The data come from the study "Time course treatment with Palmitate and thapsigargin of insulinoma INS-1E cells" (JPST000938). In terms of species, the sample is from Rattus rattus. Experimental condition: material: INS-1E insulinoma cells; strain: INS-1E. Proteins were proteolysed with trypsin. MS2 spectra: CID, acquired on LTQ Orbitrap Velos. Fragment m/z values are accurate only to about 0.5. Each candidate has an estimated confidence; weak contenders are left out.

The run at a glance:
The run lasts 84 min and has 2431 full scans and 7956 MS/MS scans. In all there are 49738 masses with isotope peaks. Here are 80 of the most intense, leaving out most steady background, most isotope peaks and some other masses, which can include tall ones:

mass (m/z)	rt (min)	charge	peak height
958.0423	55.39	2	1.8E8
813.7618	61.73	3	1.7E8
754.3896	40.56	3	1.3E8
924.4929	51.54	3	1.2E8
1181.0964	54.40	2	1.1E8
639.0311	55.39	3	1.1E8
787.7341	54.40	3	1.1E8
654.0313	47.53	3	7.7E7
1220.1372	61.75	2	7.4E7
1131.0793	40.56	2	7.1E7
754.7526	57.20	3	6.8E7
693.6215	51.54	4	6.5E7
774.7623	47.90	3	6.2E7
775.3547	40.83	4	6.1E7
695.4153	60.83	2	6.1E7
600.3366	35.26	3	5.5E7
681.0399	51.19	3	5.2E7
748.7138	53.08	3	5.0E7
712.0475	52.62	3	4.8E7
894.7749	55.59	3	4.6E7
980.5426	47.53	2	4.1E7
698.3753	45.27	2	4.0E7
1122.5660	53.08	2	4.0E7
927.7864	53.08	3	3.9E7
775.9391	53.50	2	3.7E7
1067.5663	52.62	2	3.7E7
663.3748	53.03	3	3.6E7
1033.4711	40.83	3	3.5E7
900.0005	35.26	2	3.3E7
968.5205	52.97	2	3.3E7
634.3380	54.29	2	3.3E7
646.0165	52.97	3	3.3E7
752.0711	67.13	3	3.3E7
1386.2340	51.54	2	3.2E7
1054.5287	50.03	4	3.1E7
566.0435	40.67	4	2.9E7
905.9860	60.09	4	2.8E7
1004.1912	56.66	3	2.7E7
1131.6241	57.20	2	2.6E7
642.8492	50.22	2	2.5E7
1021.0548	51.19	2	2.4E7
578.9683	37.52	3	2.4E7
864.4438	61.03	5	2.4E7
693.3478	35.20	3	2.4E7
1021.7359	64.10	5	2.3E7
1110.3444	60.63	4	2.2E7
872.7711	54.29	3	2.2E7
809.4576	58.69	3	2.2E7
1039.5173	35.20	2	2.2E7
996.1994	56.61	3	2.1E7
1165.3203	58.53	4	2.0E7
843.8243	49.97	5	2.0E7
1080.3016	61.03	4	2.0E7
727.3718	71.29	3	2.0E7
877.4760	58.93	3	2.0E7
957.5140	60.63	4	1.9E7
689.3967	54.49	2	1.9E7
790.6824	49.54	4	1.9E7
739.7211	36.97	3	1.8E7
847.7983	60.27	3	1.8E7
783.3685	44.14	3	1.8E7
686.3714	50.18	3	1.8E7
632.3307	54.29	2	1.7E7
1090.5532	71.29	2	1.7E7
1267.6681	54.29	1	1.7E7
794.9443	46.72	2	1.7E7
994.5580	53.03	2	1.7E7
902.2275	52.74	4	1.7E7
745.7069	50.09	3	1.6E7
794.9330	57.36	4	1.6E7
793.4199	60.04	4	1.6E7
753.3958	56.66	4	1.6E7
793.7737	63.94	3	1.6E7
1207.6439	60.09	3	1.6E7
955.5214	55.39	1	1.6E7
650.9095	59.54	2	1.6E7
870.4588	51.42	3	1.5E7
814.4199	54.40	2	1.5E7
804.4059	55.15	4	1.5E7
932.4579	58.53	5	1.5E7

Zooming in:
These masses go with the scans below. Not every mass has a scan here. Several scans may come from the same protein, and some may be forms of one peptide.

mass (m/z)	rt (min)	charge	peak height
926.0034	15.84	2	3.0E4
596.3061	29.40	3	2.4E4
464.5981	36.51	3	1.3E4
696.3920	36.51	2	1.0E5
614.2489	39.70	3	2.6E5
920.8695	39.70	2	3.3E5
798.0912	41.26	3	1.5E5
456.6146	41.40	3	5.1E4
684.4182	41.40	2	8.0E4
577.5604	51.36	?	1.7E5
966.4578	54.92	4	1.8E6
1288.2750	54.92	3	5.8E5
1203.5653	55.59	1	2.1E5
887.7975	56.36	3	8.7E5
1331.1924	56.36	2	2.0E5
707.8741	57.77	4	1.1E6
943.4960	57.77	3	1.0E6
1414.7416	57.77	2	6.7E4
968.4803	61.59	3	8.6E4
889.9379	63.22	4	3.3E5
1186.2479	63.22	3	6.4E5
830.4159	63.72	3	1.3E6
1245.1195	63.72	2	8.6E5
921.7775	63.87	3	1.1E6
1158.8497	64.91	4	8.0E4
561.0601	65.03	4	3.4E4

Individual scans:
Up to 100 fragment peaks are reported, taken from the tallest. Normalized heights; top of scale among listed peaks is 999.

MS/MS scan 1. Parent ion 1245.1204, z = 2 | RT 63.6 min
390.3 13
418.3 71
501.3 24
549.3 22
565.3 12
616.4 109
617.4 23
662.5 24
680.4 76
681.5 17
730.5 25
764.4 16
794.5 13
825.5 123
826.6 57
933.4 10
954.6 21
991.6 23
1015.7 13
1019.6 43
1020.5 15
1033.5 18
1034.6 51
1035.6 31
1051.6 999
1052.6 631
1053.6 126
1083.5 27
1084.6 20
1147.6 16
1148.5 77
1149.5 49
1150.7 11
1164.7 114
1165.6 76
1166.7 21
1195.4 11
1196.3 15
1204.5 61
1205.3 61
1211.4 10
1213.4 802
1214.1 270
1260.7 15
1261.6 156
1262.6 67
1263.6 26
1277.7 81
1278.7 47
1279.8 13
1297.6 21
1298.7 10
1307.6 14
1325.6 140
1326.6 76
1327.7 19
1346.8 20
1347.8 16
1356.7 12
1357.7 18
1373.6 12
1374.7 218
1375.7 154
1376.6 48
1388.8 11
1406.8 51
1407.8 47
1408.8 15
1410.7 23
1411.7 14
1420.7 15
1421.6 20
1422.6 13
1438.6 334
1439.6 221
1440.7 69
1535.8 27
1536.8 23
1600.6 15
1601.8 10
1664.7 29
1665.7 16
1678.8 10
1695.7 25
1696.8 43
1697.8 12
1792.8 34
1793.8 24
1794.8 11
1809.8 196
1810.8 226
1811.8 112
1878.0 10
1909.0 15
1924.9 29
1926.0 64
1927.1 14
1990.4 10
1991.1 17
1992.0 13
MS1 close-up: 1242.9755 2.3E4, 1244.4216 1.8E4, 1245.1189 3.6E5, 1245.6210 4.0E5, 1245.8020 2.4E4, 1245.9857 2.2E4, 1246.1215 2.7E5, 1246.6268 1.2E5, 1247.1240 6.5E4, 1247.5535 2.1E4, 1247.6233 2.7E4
Proposed peptide: [iTRAQ8plex]-IM[Oxidation]DNC[Carbamidomethyl]EELIPEYLNFIR, almost certain
Protein: Heat shock protein HSP 90-alpha (Hsp90aa1, P82995, Rattus norvegicus)
Peak labels: y4 549.3, b3 680.4, b3 isotope 681.5, y6 825.5, y6 isotope 826.6, y8-NH3 1034.6, y8-NH3 isotope 1035.6, y8 1051.6, y8 isotope 1052.6, b6 1083.5, b6 isotope 1084.6, y9 1164.7, y9 isotope 1165.6, y10 1277.7, y10 isotope 1278.7, a8 1297.6, b8 1325.6, b8 isotope 1326.6, y11 1406.8, y11 isotope 1407.8, a9 1410.7, b9 1438.6, b9 isotope 1439.6, b11 1664.7, b11 isotope 1665.7, y14-NH3 1792.8, y14-NH3 isotope 1793.8, y14 or b12-H2O 1809.8, y15 1924.9

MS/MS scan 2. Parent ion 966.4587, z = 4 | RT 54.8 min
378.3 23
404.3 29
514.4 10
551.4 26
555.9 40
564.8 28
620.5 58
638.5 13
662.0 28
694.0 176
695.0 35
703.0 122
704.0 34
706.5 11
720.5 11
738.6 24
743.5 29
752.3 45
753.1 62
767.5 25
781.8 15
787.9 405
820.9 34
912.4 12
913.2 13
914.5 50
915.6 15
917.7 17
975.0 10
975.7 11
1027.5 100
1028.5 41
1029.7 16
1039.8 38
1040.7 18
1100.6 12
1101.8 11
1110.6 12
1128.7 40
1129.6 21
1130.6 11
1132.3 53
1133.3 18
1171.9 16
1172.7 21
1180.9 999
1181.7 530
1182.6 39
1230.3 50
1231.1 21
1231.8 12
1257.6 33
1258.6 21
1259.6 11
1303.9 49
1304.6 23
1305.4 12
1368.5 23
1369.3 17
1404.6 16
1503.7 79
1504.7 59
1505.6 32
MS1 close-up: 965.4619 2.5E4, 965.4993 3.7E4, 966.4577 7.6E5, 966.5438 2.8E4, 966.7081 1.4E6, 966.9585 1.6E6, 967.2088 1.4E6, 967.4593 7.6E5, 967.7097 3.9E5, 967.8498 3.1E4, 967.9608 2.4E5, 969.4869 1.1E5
Proposed peptide: [iTRAQ8plex]-VM[Dioxidation]SEMLTEM[Oxidation]VPGQEDSSDLELLQELNRTC[Carbamidomethyl]R, less likely; or [iTRAQ8plex]-VMSEM[Dioxidation]LTEM[Oxidation]VPGQEDSSDLELLQELNRTC[Carbamidomethyl]R, less likely
The fragments leave the site open.
Protein: Target of myb1 like 2 membrane trafficking protein (Tom1l2, A0A8I5ZP70, Rattus norvegicus), if the peptide is right
Peak labels (first sequence): b1 404.3, b9^2+ 703.0, b5 914.5, b5 isotope 915.6, b6 1027.5, b6 isotope 1028.5, b7 1128.7, b7 isotope 1129.6, y19^2+ 1132.3, y20^2+ 1180.9, y21^2+ 1230.3, b8 1257.6, b8 isotope 1258.6, b9 1404.6, b10 1503.7, b10 isotope 1504.7

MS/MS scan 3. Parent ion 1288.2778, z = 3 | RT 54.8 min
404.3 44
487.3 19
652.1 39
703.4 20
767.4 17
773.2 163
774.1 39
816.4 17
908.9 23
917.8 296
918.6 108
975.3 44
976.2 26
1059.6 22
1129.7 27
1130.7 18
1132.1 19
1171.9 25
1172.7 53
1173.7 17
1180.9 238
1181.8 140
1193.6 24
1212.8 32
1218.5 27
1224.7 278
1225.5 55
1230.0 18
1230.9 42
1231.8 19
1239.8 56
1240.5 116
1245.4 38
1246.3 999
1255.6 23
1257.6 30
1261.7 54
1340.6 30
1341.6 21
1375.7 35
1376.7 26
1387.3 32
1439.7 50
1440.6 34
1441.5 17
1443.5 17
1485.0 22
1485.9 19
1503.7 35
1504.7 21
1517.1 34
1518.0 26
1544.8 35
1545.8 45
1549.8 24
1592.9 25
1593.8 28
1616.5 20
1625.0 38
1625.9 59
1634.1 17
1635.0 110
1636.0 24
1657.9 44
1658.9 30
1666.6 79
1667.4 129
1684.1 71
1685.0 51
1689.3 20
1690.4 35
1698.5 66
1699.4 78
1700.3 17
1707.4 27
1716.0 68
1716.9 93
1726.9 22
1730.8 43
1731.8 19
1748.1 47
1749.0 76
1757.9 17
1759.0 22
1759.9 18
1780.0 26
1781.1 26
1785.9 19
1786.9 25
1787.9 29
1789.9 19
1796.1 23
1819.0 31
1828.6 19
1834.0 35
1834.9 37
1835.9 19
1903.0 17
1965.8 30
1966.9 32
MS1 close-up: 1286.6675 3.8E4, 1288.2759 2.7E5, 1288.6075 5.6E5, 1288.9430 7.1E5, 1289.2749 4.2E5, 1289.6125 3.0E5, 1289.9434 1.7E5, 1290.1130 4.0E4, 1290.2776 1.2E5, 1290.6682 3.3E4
Proposed peptide: [iTRAQ8plex]-VM[Oxidation]SEM[Dioxidation]LTEMVPGQEDSSDLELLQELNRTC[Carbamidomethyl]R, less likely; or [iTRAQ8plex]-VM[Oxidation]SEMLTEM[Dioxidation]VPGQEDSSDLELLQELNRTC[Carbamidomethyl]R, less likely
The fragments leave the site open.
Protein: Target of myb1 like 2 membrane trafficking protein (Tom1l2, A0A8I5ZP70, Rattus norvegicus), if the peptide is right
Peak labels (first sequence): b1 404.3, b4 767.4, y12^2+ 773.2, y15^2+ 917.8, y20^2+ 1180.9, b8-H2O 1255.6, b10 1503.7, b10 isotope 1504.7, y12 1544.8, b12 1657.9, b12 isotope 1658.9, b13 1785.9, b13 isotope 1786.9, y15 1834.0, y15 isotope 1834.9

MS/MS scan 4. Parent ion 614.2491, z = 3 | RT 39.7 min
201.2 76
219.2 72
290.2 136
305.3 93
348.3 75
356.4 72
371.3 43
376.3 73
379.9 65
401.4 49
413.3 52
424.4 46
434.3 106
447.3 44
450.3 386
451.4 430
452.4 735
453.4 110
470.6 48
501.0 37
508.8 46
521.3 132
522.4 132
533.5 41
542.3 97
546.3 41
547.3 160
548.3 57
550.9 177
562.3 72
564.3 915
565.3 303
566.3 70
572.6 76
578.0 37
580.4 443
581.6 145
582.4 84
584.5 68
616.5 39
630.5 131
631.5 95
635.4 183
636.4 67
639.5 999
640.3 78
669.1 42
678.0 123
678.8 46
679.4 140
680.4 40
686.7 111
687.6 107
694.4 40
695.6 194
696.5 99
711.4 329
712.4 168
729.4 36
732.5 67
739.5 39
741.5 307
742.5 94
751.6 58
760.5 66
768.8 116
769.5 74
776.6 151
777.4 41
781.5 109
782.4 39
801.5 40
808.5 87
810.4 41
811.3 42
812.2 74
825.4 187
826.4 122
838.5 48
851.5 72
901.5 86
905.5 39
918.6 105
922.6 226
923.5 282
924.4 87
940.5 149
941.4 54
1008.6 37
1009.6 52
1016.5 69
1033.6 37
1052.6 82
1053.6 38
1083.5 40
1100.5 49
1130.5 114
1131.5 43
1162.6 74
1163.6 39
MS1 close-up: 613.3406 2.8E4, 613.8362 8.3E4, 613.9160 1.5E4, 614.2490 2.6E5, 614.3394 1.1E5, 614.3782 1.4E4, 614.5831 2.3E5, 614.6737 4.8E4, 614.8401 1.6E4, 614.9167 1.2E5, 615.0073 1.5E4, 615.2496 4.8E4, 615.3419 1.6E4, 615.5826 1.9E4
Proposed peptide: [iTRAQ8plex]-FC[Carbamidomethyl]EC[Carbamidomethyl]DNFNC[Carbamidomethyl]DR, almost certain
Protein: Integrin beta (Itgb1, A0ABK0LKB1, Rattus norvegicus)
Peak labels: y2 290.2, y5^2+ 356.4, y6^2+ 413.3, a1 424.4, y3 450.3, b4^2+ 451.4, b1 452.4, b1 isotope 453.4, b5^2+ 508.8, y4-H2O 546.3, y4-NH3 547.3, y4-NH3 isotope 548.3, y8^2+ 550.9, y4 564.3, y4 isotope 565.3, a2 584.5, b7-H2O^2+ 630.5, b7^2+ 639.5, y10^2+ 695.6, y5 711.4, y5 isotope 712.4, b3 741.5, b3 isotope 742.5, b9^2+ 776.6, y6 825.4, y6 isotope 826.4, b4 901.5, y7 940.5, y7 isotope 941.4, b5 1016.5, y8 1100.5, b6 1130.5, b6 isotope 1131.5

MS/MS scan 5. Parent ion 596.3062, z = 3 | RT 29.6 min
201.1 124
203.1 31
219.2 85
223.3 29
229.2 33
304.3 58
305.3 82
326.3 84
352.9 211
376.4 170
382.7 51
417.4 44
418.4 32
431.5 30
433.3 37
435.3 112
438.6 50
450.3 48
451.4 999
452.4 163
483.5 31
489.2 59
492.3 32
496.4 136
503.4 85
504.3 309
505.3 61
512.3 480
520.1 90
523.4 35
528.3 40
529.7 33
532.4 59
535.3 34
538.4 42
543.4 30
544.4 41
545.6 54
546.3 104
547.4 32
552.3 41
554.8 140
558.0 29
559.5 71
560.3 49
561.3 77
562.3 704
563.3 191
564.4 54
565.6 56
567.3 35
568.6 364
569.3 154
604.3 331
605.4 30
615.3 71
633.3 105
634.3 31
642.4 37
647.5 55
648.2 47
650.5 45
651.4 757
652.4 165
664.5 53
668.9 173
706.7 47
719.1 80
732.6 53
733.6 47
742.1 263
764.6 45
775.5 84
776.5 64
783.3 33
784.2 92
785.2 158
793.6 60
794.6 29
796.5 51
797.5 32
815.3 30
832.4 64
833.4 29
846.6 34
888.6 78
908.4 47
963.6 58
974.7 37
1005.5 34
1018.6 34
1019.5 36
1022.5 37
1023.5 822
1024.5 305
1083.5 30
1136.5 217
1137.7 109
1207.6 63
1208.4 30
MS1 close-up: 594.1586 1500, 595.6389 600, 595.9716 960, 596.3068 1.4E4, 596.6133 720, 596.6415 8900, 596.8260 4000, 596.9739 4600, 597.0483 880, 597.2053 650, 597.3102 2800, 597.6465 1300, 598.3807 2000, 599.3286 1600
Proposed peptide: [iTRAQ8plex]-AQC[Carbamidomethyl]EDDLAEK[iTRAQ8plex], almost certain
Protein: Aspartate-beta-hydroxylase (Asph, A0ABK0M848, Rattus norvegicus)
Peak labels: y3^2+ 326.3, b1 376.4, y1-H2O 433.3, y1 451.4, y1 isotope 452.4, b6-H2O^2+ 503.4, b2 504.3, b2 isotope 505.3, b6^2+ 512.3, y7^2+ 562.3, b7^2+ 568.6, b8^2+ 604.3, y8-H2O^2+ or y3-H2O 633.3, y8^2+ 642.4, y3 651.4, y3 isotope 652.4, b3 664.5, b9^2+ 668.9, y4 764.6, b5 908.4, b6-H2O 1005.5, b6 1023.5, b6 isotope 1024.5, b7 1136.5, b7 isotope 1137.7, b8 1207.6, b8 isotope 1208.4

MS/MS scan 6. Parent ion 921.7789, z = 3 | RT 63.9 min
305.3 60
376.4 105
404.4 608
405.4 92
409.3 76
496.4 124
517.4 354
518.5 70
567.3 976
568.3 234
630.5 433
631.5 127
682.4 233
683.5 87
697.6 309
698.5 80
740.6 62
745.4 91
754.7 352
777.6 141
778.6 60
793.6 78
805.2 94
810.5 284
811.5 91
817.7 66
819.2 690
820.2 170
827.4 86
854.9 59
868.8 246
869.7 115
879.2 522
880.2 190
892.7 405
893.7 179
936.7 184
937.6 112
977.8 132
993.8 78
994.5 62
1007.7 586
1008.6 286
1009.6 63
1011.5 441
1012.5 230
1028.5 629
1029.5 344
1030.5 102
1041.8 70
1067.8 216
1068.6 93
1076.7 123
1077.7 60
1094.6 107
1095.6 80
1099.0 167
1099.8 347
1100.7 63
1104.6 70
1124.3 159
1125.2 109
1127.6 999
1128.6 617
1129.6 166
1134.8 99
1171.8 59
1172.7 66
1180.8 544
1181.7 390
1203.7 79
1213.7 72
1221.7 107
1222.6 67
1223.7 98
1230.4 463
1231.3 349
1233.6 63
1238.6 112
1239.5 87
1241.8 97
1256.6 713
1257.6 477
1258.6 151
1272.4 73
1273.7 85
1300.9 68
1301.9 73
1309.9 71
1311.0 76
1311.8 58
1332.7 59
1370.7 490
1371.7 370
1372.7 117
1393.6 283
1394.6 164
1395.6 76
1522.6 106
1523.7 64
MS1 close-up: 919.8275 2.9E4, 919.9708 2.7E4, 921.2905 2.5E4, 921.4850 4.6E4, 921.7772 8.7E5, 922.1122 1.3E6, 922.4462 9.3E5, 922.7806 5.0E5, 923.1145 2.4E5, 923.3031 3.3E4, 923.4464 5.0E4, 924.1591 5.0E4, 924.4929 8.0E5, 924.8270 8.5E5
Proposed peptide: [iTRAQ8plex]-VLIFDDSFEHEVW[Dioxidation]QDASSFR, highly likely
Protein: Aspartate-beta-hydroxylase (Asph, A0ABK0M848, Rattus norvegicus)
Peak labels: y2-NH3 305.3, a1 376.4, b1 404.4, b1 isotope 405.4, y3 409.3, y4 496.4, b2 517.4, b2 isotope 518.5, y5 567.3, y5 isotope 568.3, b3 630.5, b3 isotope 631.5, y6 682.4, y6 isotope 683.5, y11^2+ 697.6, b10^2+ 754.7, b4 777.6, b4 isotope 778.6, b11^2+ 819.2, b12^2+ 868.8, y14^2+ 879.2, b5 892.7, b5 isotope 893.7, y15^2+ 936.7, b13^2+ 977.8, b6 1007.7, b6 isotope 1008.6, y8 1028.5, y8 isotope 1029.5, b14^2+ 1041.8, y17^2+ 1067.8, b7-H2O 1076.7, b7-H2O isotope 1077.7, b7 1094.6, b7 isotope 1095.6, b15^2+ 1099.0, y18^2+ 1124.3, y9 1127.6, y9 isotope 1128.6, b16^2+ 1134.8, y19-H2O^2+ 1171.8, y19^2+ 1180.8, a8 1213.7, b18^2+ 1221.7, b8-H2O 1223.7, y10-H2O 1238.6, y10-H2O isotope 1239.5, b8 1241.8, y10 1256.6, y10 isotope 1257.6, b9 1370.7, b9 isotope 1371.7, y11 1393.6, y11 isotope 1394.6, y12 1522.6, y12 isotope 1523.7

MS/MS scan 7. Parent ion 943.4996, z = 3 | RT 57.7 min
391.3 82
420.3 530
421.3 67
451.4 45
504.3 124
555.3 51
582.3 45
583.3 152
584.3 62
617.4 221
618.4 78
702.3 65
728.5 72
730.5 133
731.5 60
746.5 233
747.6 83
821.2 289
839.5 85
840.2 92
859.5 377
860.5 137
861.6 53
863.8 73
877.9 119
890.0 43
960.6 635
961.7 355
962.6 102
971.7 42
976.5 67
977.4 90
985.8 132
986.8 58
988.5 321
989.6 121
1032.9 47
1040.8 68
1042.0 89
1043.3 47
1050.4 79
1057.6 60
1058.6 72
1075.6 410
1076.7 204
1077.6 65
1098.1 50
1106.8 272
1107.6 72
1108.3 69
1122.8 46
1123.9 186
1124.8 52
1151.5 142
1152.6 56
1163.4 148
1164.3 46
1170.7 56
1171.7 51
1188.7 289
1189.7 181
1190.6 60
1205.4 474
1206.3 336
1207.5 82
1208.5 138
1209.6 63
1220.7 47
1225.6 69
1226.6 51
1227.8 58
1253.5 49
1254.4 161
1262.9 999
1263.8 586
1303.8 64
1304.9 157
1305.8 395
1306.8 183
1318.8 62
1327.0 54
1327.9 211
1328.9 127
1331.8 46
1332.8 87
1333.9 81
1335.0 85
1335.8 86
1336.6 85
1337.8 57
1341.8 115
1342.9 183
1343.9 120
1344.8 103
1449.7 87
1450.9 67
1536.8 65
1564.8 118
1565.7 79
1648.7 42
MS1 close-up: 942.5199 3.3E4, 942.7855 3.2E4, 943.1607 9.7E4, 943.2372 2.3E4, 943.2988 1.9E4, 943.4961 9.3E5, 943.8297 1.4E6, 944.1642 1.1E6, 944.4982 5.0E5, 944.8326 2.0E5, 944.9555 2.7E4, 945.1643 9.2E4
Proposed peptide: [iTRAQ8plex]-DYFEEYGK[iTRAQ8plex]IDTIEIITDR, almost certain
Protein: Heterogeneous nuclear ribonucleoproteins A2/B1 (Hnrnpa2b1, A7VJC2, Rattus norvegicus)
Peak labels: y3 391.3, b1 420.3, b1 isotope 421.3, y4 504.3, a2 555.3, b2 583.3, b2 isotope 584.3, y5 617.4, y5 isotope 618.4, a3 702.3, y6-H2O 728.5, b3 730.5, b3 isotope 731.5, y6 746.5, y6 isotope 747.6, b8^2+ 821.2, y12^2+ 839.5, y7 or b4 859.5, b9^2+ 877.9, y8 960.6, y8 isotope 961.7, y14^2+ or b11^2+ 985.8, b5 988.5, b5 isotope 989.6, y9-H2O 1057.6, y9-NH3 1058.6, y9 1075.6, y9 isotope 1076.7, b13^2+ 1106.8, y16^2+ 1123.9, b6 1151.5, b6 isotope 1152.6, b14^2+ 1163.4, y10-H2O 1170.7, y10 1188.7, y10 isotope 1189.7, y17^2+ 1205.4, b7 1208.5, b7 isotope 1209.6, b17-H2O^2+ 1318.8, b17^2+ 1327.9

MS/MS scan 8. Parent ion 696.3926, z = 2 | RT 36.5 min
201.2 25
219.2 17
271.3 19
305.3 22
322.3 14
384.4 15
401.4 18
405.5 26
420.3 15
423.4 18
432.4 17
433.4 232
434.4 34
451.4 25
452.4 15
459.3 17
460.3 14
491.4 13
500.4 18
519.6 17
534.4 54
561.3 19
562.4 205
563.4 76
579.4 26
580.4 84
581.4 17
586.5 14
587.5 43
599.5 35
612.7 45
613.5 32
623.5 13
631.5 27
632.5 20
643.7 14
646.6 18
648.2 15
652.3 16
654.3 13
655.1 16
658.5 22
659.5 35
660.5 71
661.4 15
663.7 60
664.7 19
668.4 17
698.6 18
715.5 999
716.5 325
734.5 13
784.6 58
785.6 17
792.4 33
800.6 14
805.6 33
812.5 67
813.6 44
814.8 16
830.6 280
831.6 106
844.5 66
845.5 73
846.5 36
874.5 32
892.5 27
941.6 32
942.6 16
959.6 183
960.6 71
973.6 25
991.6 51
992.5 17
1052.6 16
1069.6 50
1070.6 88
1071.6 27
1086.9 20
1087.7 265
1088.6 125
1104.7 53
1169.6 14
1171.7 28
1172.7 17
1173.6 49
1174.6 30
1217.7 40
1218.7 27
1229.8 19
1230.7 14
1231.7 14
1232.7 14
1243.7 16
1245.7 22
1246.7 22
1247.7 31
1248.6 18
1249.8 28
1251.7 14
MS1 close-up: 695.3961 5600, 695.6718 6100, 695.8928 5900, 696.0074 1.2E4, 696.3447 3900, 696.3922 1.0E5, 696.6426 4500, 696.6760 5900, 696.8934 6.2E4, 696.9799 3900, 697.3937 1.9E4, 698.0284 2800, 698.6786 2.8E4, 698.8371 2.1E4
Proposed peptide: [iTRAQ8plex]-QQPAGRAGFR, highly likely
Protein: ELAV-like protein (Elavl2, A0ABK0LVM2, Rattus norvegicus)
Peak labels: y2-NH3 305.3, a1 405.5, b1 433.4, b1 isotope 434.4, b3 658.5, y8 831.6, y9-H2O 941.6, y9 959.6, y9 isotope 960.6, b8 1070.6, b8 isotope 1071.6, b9 1217.7, b9 isotope 1218.7

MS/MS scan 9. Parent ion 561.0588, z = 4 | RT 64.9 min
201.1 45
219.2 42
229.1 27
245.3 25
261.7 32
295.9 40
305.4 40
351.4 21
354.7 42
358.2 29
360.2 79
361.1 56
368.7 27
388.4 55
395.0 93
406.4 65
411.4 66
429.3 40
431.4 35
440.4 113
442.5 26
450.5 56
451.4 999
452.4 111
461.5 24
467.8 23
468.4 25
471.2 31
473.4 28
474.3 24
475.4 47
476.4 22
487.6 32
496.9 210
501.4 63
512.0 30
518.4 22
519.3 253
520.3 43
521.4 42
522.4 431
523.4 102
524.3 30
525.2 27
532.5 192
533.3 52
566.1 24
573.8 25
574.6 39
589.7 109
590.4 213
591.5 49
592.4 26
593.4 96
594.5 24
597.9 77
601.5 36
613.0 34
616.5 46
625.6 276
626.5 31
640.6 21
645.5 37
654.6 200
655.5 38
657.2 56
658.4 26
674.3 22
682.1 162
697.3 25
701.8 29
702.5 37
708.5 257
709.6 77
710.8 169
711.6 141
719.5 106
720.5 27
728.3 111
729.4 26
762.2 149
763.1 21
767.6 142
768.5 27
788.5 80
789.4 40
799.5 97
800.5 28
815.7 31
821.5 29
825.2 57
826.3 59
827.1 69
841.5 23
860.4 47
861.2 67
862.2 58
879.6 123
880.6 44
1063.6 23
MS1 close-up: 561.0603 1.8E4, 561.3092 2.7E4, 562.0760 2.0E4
Proposed peptide: [iTRAQ8plex]-TIAEC[Carbamidomethyl]LADELIN[Deamidated]AAK[iTRAQ8plex], almost certain
Protein: Small ribosomal subunit protein uS7 (Rps5, F7FP79, Rattus norvegicus)
Peak labels: b1 406.4, b5^2+ 440.4, y1 451.4, y1 isotope 452.4, b6^2+ 496.9, b2-H2O 501.4, b2 519.3, b2 isotope 520.3, y2 522.4, y2 isotope 523.4, y7^2+ or b7^2+ 532.5, y8^2+ or b8^2+ 589.7, b3 590.4, b3 isotope 591.5, y3 593.4, y3 isotope 594.5, y9^2+ 625.6, b9^2+ 654.6, y10^2+ 682.1, y4 708.5, y4 isotope 709.6, b10^2+ 710.8, b4 719.5, b4 isotope 720.5, y11^2+ 762.2, b11^2+ 767.6, y5 821.5, b5 879.6, b5 isotope 880.6

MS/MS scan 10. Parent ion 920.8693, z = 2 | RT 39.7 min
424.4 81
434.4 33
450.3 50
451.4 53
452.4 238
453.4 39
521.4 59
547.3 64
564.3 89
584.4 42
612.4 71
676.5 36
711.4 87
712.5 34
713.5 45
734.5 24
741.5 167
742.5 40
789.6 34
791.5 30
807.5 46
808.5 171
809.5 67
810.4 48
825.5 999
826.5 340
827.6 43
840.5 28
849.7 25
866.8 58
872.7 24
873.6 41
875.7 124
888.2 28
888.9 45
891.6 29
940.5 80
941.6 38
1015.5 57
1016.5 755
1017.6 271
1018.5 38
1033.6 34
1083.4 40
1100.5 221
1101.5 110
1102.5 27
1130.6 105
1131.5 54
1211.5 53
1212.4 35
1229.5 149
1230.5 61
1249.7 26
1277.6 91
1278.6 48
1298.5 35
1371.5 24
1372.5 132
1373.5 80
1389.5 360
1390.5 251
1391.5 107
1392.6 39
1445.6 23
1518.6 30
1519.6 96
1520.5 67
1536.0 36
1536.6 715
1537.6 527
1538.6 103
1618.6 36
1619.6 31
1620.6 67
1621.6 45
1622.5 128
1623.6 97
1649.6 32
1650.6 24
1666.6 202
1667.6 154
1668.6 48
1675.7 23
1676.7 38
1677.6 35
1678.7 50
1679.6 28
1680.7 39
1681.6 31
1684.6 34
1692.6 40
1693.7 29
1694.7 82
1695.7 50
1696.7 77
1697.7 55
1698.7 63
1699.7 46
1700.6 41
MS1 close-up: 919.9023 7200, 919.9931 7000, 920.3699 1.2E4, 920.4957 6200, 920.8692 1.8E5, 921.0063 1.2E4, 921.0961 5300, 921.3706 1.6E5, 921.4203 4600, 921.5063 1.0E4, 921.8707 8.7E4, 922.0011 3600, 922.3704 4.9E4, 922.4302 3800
The same neutral mass as scan 4, at another charge and at about the same time. Recurring here: scan 4's b5, b6, y3, y4, y5, y6, y7 and y8.
Proposed peptide: [iTRAQ8plex]-FC[Carbamidomethyl]EC[Carbamidomethyl]DNFNC[Carbamidomethyl]DR, almost certain
Protein: Integrin beta (Itgb1, A0ABK0LKB1, Rattus norvegicus)
Peak labels: a1 424.4, y3 450.3, b1 452.4, b1 isotope 453.4, y4-NH3 547.3, y4 564.3, a2 584.4, b2 612.4, y5 711.4, y5 isotope 712.5, a3 713.5, b3 741.5, b3 isotope 742.5, y6 825.5, y6 isotope 826.5, y7 940.5, y7 isotope 941.6, b5 1016.5, b5 isotope 1017.6, y8-NH3 1083.4, y8 1100.5, y8 isotope 1101.5, b6 1130.6, b6 isotope 1131.5, y9-H2O 1211.5, y9 1229.5, y9 isotope 1230.5, b7 1277.6, b7 isotope 1278.6, y10-H2O 1371.5, y10-NH3 1372.5, y10-NH3 isotope 1373.5, y10 1389.5, y10 isotope 1390.5, b10-NH3 1649.6, b10-NH3 isotope 1650.6, b10 1666.6, b10 isotope 1667.6

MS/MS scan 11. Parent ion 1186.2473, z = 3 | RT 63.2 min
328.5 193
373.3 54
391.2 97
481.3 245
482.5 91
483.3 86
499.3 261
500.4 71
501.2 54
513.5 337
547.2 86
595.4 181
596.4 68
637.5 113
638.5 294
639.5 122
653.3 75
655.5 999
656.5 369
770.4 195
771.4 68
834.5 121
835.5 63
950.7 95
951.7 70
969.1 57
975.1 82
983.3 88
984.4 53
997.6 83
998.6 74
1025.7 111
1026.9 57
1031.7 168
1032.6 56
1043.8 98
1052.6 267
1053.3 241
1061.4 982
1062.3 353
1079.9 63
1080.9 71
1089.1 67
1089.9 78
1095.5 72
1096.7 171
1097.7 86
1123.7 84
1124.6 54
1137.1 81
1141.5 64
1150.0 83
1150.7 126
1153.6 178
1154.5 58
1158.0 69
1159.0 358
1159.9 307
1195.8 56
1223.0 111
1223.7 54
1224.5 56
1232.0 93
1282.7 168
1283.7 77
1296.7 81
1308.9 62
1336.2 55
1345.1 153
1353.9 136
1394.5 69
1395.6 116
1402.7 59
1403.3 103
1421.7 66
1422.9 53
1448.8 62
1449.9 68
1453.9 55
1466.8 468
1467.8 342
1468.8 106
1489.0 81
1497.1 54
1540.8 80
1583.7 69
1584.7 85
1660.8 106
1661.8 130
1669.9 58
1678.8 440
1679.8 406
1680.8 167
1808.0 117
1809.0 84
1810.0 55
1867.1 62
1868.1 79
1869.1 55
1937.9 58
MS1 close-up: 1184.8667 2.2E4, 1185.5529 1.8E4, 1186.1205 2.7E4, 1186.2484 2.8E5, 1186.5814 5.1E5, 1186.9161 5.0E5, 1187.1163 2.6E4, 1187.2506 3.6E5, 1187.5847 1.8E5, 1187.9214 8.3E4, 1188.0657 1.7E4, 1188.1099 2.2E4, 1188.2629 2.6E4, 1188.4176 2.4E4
Proposed peptide: [Acetyl]-M[Oxidation]NSSSSTVNEEPDALSVVNQLRDLAADPLNRR, highly likely
Protein: Armadillo repeat-containing protein 1 (Armc1, A0A9K3Y717, Rattus norvegicus)
Peak labels: y5^2+ 328.5, b3 391.2, y9^2+ 513.5, b5-H2O 547.2, y5-H2O 637.5, y5-NH3 638.5, y5-NH3 isotope 639.5, y5 655.5, y5 isotope 656.5, y6 770.4, y6 isotope 771.4, b8-H2O 834.5, b8-H2O isotope 835.5, y17^2+ 969.1, y18^2+ or y9 1025.7, y19^2+ 1061.4, b10 1095.5, y10-NH3 or y31^3+ 1123.7, b11 1224.5, y22^2+ 1232.0, y11 1296.7, y25^2+ 1402.7, y27^2+ 1497.1, y29^2+ 1583.7

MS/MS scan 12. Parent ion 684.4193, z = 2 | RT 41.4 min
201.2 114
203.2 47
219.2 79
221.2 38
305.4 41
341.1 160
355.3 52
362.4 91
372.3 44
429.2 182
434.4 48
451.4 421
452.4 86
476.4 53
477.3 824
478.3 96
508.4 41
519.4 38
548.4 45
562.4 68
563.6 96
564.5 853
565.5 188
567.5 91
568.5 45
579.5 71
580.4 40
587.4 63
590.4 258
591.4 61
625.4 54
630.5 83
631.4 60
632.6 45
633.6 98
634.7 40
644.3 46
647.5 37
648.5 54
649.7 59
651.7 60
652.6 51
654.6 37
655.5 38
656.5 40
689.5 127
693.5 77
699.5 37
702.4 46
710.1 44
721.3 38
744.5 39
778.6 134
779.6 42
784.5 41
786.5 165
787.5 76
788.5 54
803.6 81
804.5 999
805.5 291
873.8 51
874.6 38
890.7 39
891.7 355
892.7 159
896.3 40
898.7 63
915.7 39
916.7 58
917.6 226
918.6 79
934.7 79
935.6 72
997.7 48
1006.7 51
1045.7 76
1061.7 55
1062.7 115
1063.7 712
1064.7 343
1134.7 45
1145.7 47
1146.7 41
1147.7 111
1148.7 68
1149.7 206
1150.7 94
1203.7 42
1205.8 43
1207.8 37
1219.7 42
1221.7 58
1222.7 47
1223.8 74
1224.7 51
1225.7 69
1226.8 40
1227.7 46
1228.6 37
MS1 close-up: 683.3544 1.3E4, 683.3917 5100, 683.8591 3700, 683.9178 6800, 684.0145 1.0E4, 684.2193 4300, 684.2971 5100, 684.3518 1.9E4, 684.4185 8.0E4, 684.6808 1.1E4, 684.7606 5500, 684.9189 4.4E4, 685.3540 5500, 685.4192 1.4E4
Proposed peptide: [iTRAQ8plex]-GDIVDIK[iTRAQ8plex], highly likely
Protein: Large ribosomal subunit protein eL21 (Rpl21, P20280, Rattus norvegicus)
Peak labels: b1 362.4, y1-NH3 434.4, y1 451.4, y1 isotope 452.4, b2 477.3, b2 isotope 478.3, a3 562.4, y2 564.5, y2 isotope 565.5, b3 590.4, b3 isotope 591.4, b4 689.5, y4 778.6, y4 isotope 779.6, b5-H2O 786.5, b5-H2O isotope 787.5, b5 804.5, b5 isotope 805.5, y5 891.7, y5 isotope 892.7, b6 917.6, b6 isotope 918.6, y6 1006.7

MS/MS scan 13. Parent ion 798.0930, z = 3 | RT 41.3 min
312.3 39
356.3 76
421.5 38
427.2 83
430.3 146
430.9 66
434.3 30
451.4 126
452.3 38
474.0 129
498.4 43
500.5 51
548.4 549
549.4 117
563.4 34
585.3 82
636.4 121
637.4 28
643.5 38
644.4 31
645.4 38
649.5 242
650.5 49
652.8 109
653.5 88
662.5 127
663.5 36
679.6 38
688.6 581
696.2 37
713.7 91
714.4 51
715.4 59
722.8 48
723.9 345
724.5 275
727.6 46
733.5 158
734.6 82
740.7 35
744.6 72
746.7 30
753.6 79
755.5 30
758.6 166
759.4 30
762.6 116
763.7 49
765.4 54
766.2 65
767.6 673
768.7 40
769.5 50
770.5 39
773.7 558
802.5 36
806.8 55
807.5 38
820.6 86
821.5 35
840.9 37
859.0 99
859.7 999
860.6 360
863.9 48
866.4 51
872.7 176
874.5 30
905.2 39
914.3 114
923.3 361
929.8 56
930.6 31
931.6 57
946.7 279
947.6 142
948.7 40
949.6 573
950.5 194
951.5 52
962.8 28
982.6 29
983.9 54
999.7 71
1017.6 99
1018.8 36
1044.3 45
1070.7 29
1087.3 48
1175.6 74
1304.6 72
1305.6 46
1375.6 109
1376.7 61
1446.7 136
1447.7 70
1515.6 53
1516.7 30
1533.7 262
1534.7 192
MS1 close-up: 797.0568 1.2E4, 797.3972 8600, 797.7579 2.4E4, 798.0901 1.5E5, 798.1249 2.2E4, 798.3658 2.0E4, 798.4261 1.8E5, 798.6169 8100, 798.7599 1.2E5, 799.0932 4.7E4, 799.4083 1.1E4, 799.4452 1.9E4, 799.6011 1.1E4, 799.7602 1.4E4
Proposed peptide: [iTRAQ8plex]-EEVASEPEEAASPITPK[iTRAQ8plex], almost certain
Protein: Nucleolar protein 56 (Nop56, F7FCF9, Rattus norvegicus)
Peak labels: y5^2+ 430.3, y1 451.4, y1 isotope 452.3, y6^2+ 474.0, y2 548.4, y2 isotope 549.4, b2 563.4, y3 649.5, y3 isotope 650.5, b9^2+ 652.8, b3 662.5, b3 isotope 663.5, b10^2+ 688.6, y11-H2O^2+ 713.7, b11^2+ 723.9, b4 733.5, b4 isotope 734.6, y4-H2O 744.6, b12-H2O^2+ 758.6, y4 762.6, y4 isotope 763.7, b12^2+ 767.6, b5-H2O 802.5, b5 820.6, y5 859.7, y5 isotope 860.6, b14^2+ 872.7, b15-H2O^2+ 914.3, b15^2+ 923.3, b6-H2O 931.6, y6 946.7, y6 isotope 947.6, b6 949.6, b6 isotope 950.5, y7-H2O 999.7, y7 1017.6, y7 isotope 1018.8, y8-H2O 1070.7, b8 1175.6, b9 1304.6, b9 isotope 1305.6, b10 1375.6, b10 isotope 1376.7, b11 1446.7, b11 isotope 1447.7, b12 1533.7, b12 isotope 1534.7

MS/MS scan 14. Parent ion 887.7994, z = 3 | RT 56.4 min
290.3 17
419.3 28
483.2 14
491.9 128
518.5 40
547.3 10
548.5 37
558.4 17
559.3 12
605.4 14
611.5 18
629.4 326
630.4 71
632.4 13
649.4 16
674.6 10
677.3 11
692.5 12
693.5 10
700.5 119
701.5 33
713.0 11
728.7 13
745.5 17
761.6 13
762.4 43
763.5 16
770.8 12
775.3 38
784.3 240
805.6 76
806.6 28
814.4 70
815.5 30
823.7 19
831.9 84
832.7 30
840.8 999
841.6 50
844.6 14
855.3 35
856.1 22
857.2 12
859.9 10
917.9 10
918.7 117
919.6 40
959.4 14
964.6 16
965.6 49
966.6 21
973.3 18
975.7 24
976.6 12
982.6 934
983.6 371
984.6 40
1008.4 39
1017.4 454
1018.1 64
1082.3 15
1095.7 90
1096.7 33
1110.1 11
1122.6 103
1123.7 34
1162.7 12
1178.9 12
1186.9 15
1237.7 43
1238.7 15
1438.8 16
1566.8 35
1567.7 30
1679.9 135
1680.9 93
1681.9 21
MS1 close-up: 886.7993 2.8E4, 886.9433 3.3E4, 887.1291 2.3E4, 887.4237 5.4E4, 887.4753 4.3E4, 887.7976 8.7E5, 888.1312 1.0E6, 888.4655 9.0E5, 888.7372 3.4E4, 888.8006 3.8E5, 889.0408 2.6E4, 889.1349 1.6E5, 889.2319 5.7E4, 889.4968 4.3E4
Proposed peptide: [iTRAQ8plex]-NVSSILGFDSNQLPANAPIEDR, almost certain
Protein: [Pyruvate dehydrogenase [acetyl-transferring]]-phosphatase 1, mitochondrial (Pdp1, O88483, Rattus norvegicus)
Peak labels: y9^2+ 491.9, b2 518.5, y10^2+ 548.5, y5 629.4, y5 isotope 630.4, y6 700.5, y6 isotope 701.5, b12^2+ 784.3, b5 805.6, b5 isotope 806.6, y7 814.4, y7 isotope 815.5, b13-H2O^2+ or b13-NH3^2+ 831.9, b13^2+ 840.8, b6 918.7, b6 isotope 919.6, y9-NH3 965.6, y9-NH3 isotope 966.6, b7 975.7, b7 isotope 976.6, y9 982.6, y9 isotope 983.6, b17^2+ 1017.4, y10 1095.7, y10 isotope 1096.7, b9 1237.7, b9 isotope 1238.7, b11 1438.8, b12 1566.8, b12 isotope 1567.7, b13 1679.9, b13 isotope 1680.9

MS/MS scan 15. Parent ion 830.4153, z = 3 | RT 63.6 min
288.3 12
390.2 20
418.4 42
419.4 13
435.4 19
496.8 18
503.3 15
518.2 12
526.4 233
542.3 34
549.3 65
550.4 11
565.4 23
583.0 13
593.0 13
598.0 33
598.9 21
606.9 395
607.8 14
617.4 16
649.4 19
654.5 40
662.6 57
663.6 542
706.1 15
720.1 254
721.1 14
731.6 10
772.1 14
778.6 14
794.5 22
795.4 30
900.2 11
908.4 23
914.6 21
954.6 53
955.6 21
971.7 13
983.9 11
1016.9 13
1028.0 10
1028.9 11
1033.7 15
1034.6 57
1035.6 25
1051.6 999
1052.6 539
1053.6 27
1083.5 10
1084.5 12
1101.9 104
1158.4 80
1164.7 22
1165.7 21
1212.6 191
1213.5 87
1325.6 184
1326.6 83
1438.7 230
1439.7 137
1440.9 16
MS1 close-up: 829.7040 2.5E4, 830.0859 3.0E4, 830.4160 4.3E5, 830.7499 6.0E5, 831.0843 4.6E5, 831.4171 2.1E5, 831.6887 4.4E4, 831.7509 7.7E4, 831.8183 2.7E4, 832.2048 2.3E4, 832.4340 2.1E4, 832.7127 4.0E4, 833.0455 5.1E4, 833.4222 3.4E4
Same neutral mass as scan 1, at another charge and at about the same time. The peaks in common include scan 1's b8, b9, y4, y8 and y9.
Proposed peptide: [iTRAQ8plex]-IM[Oxidation]DNC[Carbamidomethyl]EELIPEYLNFIR, almost certain
Protein: Heat shock protein HSP 90-alpha (Hsp90aa1, P82995, Rattus norvegicus)
Peak labels: b1 418.4, b1 isotope 419.4, y8^2+ 526.4, b6^2+ 542.3, y4 549.3, y4 isotope 550.4, b2 565.4, b7^2+ 606.9, b8-H2O^2+ 654.5, y5 662.6, b8^2+ 663.6, b9^2+ 720.1, b4 794.5, b12^2+ 914.6, y8-NH3 1034.6, y8-NH3 isotope 1035.6, y8 1051.6, y8 isotope 1052.6, b15^2+ 1101.9, b16^2+ 1158.4, y9 1164.7, b7 1212.6, b7 isotope 1213.5, b8 1325.6, b8 isotope 1326.6, b9 1438.7, b9 isotope 1439.7

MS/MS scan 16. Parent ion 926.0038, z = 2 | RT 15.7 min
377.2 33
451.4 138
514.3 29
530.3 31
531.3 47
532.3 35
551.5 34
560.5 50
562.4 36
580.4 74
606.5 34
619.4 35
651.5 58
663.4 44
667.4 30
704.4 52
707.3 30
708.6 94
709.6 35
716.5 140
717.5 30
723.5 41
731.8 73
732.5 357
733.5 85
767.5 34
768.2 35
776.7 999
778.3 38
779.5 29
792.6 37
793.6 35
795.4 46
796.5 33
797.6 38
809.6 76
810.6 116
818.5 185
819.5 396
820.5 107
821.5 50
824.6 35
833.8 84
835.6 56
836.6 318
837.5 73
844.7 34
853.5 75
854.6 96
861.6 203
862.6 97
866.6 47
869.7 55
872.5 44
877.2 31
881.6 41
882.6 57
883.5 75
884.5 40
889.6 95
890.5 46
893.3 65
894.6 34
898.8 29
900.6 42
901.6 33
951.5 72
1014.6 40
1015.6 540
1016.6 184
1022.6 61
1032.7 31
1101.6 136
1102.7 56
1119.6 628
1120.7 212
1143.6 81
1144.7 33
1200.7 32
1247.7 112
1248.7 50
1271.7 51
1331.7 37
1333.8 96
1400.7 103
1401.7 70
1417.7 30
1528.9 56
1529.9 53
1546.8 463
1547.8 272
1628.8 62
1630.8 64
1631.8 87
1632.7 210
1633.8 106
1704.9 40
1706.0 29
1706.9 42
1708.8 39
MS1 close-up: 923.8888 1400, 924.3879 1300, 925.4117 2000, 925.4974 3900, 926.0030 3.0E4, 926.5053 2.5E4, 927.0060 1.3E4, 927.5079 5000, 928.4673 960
Proposed peptide: [Acetyl]-AADK[iTRAQ8plex]PADQGAEK[iTRAQ8plex], almost certain
Protein: CCR4-NOT transcription complex subunit 10 (Cnot10, Q5XIA4, Rattus norvegicus)
Peak labels: y1 451.4, y2-H2O 562.4, y2 580.4, y3 651.5, a4 704.4, y4 708.6, y4 isotope 709.6, b4 732.5, b4 isotope 733.5, y9^2+ 776.7, y5-H2O 818.5, y5-NH3 819.5, y5-NH3 isotope 820.5, y5 836.6, y5 isotope 837.5, a6 872.5, b6-H2O 882.6, b6-NH3 883.5, b6-NH3 isotope 884.5, b6 900.6, y6 951.5, b7 1015.6, b7 isotope 1016.6, y7 1022.6, y8-H2O 1101.6, y8-H2O isotope 1102.7, y8 1119.6, y8 isotope 1120.7, b8 1143.6, b8 isotope 1144.7, b9 1200.7, b10 1271.7, b11 1400.7, b11 isotope 1401.7

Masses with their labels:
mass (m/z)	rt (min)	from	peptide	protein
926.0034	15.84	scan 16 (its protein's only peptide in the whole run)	[Acetyl]-AADK[iTRAQ8plex]PADQGAEK[iTRAQ8plex]	Cnot10 (rests on one peptide)
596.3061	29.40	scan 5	[iTRAQ8plex]-AQC[Carbamidomethyl]EDDLAEK[iTRAQ8plex]	Asph
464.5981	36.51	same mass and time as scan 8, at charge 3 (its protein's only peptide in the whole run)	[iTRAQ8plex]-QQPAGRAGFR	Elavl2 (rests on one peptide)
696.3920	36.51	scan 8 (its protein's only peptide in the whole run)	[iTRAQ8plex]-QQPAGRAGFR	Elavl2 (rests on one peptide)
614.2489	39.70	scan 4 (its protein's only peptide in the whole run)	[iTRAQ8plex]-FC[Carbamidomethyl]EC[Carbamidomethyl]DNFNC[Carbamidomethyl]DR	Itgb1 (rests on one peptide)
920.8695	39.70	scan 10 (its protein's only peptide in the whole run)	[iTRAQ8plex]-FC[Carbamidomethyl]EC[Carbamidomethyl]DNFNC[Carbamidomethyl]DR	Itgb1 (rests on one peptide)
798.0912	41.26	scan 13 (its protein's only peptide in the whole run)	[iTRAQ8plex]-EEVASEPEEAASPITPK[iTRAQ8plex]	Nop56 (rests on one peptide)
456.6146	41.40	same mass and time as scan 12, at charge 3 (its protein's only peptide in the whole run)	[iTRAQ8plex]-GDIVDIK[iTRAQ8plex]	Rpl21 (rests on one peptide)
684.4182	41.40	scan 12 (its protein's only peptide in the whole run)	[iTRAQ8plex]-GDIVDIK[iTRAQ8plex]	Rpl21 (rests on one peptide)
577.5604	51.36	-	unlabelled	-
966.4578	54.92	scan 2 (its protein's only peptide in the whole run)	[iTRAQ8plex]-VM[Dioxidation]SEMLTEM[Oxidation]VPGQEDSSDLELLQELNRTC[Carbamidomethyl]R (only a guess)	Tom1l2, if the peptide is right (rests on one peptide)
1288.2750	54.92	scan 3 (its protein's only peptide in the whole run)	[iTRAQ8plex]-VM[Oxidation]SEM[Dioxidation]LTEMVPGQEDSSDLELLQELNRTC[Carbamidomethyl]R (only a guess)	Tom1l2, if the peptide is right (rests on one peptide)
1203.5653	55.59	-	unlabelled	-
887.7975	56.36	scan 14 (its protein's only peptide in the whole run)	[iTRAQ8plex]-NVSSILGFDSNQLPANAPIEDR	Pdp1 (rests on one peptide)
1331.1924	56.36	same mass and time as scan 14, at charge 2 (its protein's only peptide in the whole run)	[iTRAQ8plex]-NVSSILGFDSNQLPANAPIEDR	Pdp1 (rests on one peptide)
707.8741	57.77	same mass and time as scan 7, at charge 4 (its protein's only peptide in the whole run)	[iTRAQ8plex]-DYFEEYGK[iTRAQ8plex]IDTIEIITDR	Hnrnpa2b1 (rests on one peptide)
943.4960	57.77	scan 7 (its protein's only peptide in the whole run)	[iTRAQ8plex]-DYFEEYGK[iTRAQ8plex]IDTIEIITDR	Hnrnpa2b1 (rests on one peptide)
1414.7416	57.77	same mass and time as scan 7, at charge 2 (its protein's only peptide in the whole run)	[iTRAQ8plex]-DYFEEYGK[iTRAQ8plex]IDTIEIITDR	Hnrnpa2b1 (rests on one peptide)
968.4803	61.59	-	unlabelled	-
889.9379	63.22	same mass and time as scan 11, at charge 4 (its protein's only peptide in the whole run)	[Acetyl]-M[Oxidation]NSSSSTVNEEPDALSVVNQLRDLAADPLNRR	Armc1 (rests on one peptide)
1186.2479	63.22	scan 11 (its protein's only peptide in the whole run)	[Acetyl]-M[Oxidation]NSSSSTVNEEPDALSVVNQLRDLAADPLNRR	Armc1 (rests on one peptide)
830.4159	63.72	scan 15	[iTRAQ8plex]-IM[Oxidation]DNC[Carbamidomethyl]EELIPEYLNFIR	Hsp90aa1
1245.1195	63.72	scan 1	[iTRAQ8plex]-IM[Oxidation]DNC[Carbamidomethyl]EELIPEYLNFIR	Hsp90aa1
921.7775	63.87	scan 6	[iTRAQ8plex]-VLIFDDSFEHEVW[Dioxidation]QDASSFR	Asph
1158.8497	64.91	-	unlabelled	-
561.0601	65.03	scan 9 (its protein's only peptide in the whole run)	[iTRAQ8plex]-TIAEC[Carbamidomethyl]LADELIN[Deamidated]AAK[iTRAQ8plex]	Rps5 (rests on one peptide)

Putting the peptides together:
- Scans 5 and 6: 2 peptides of Aspartate-beta-hydroxylase (Asph, A0ABK0M848, Rattus norvegicus). These scans cover residues 376-385 and 710-729 of its 752 residues.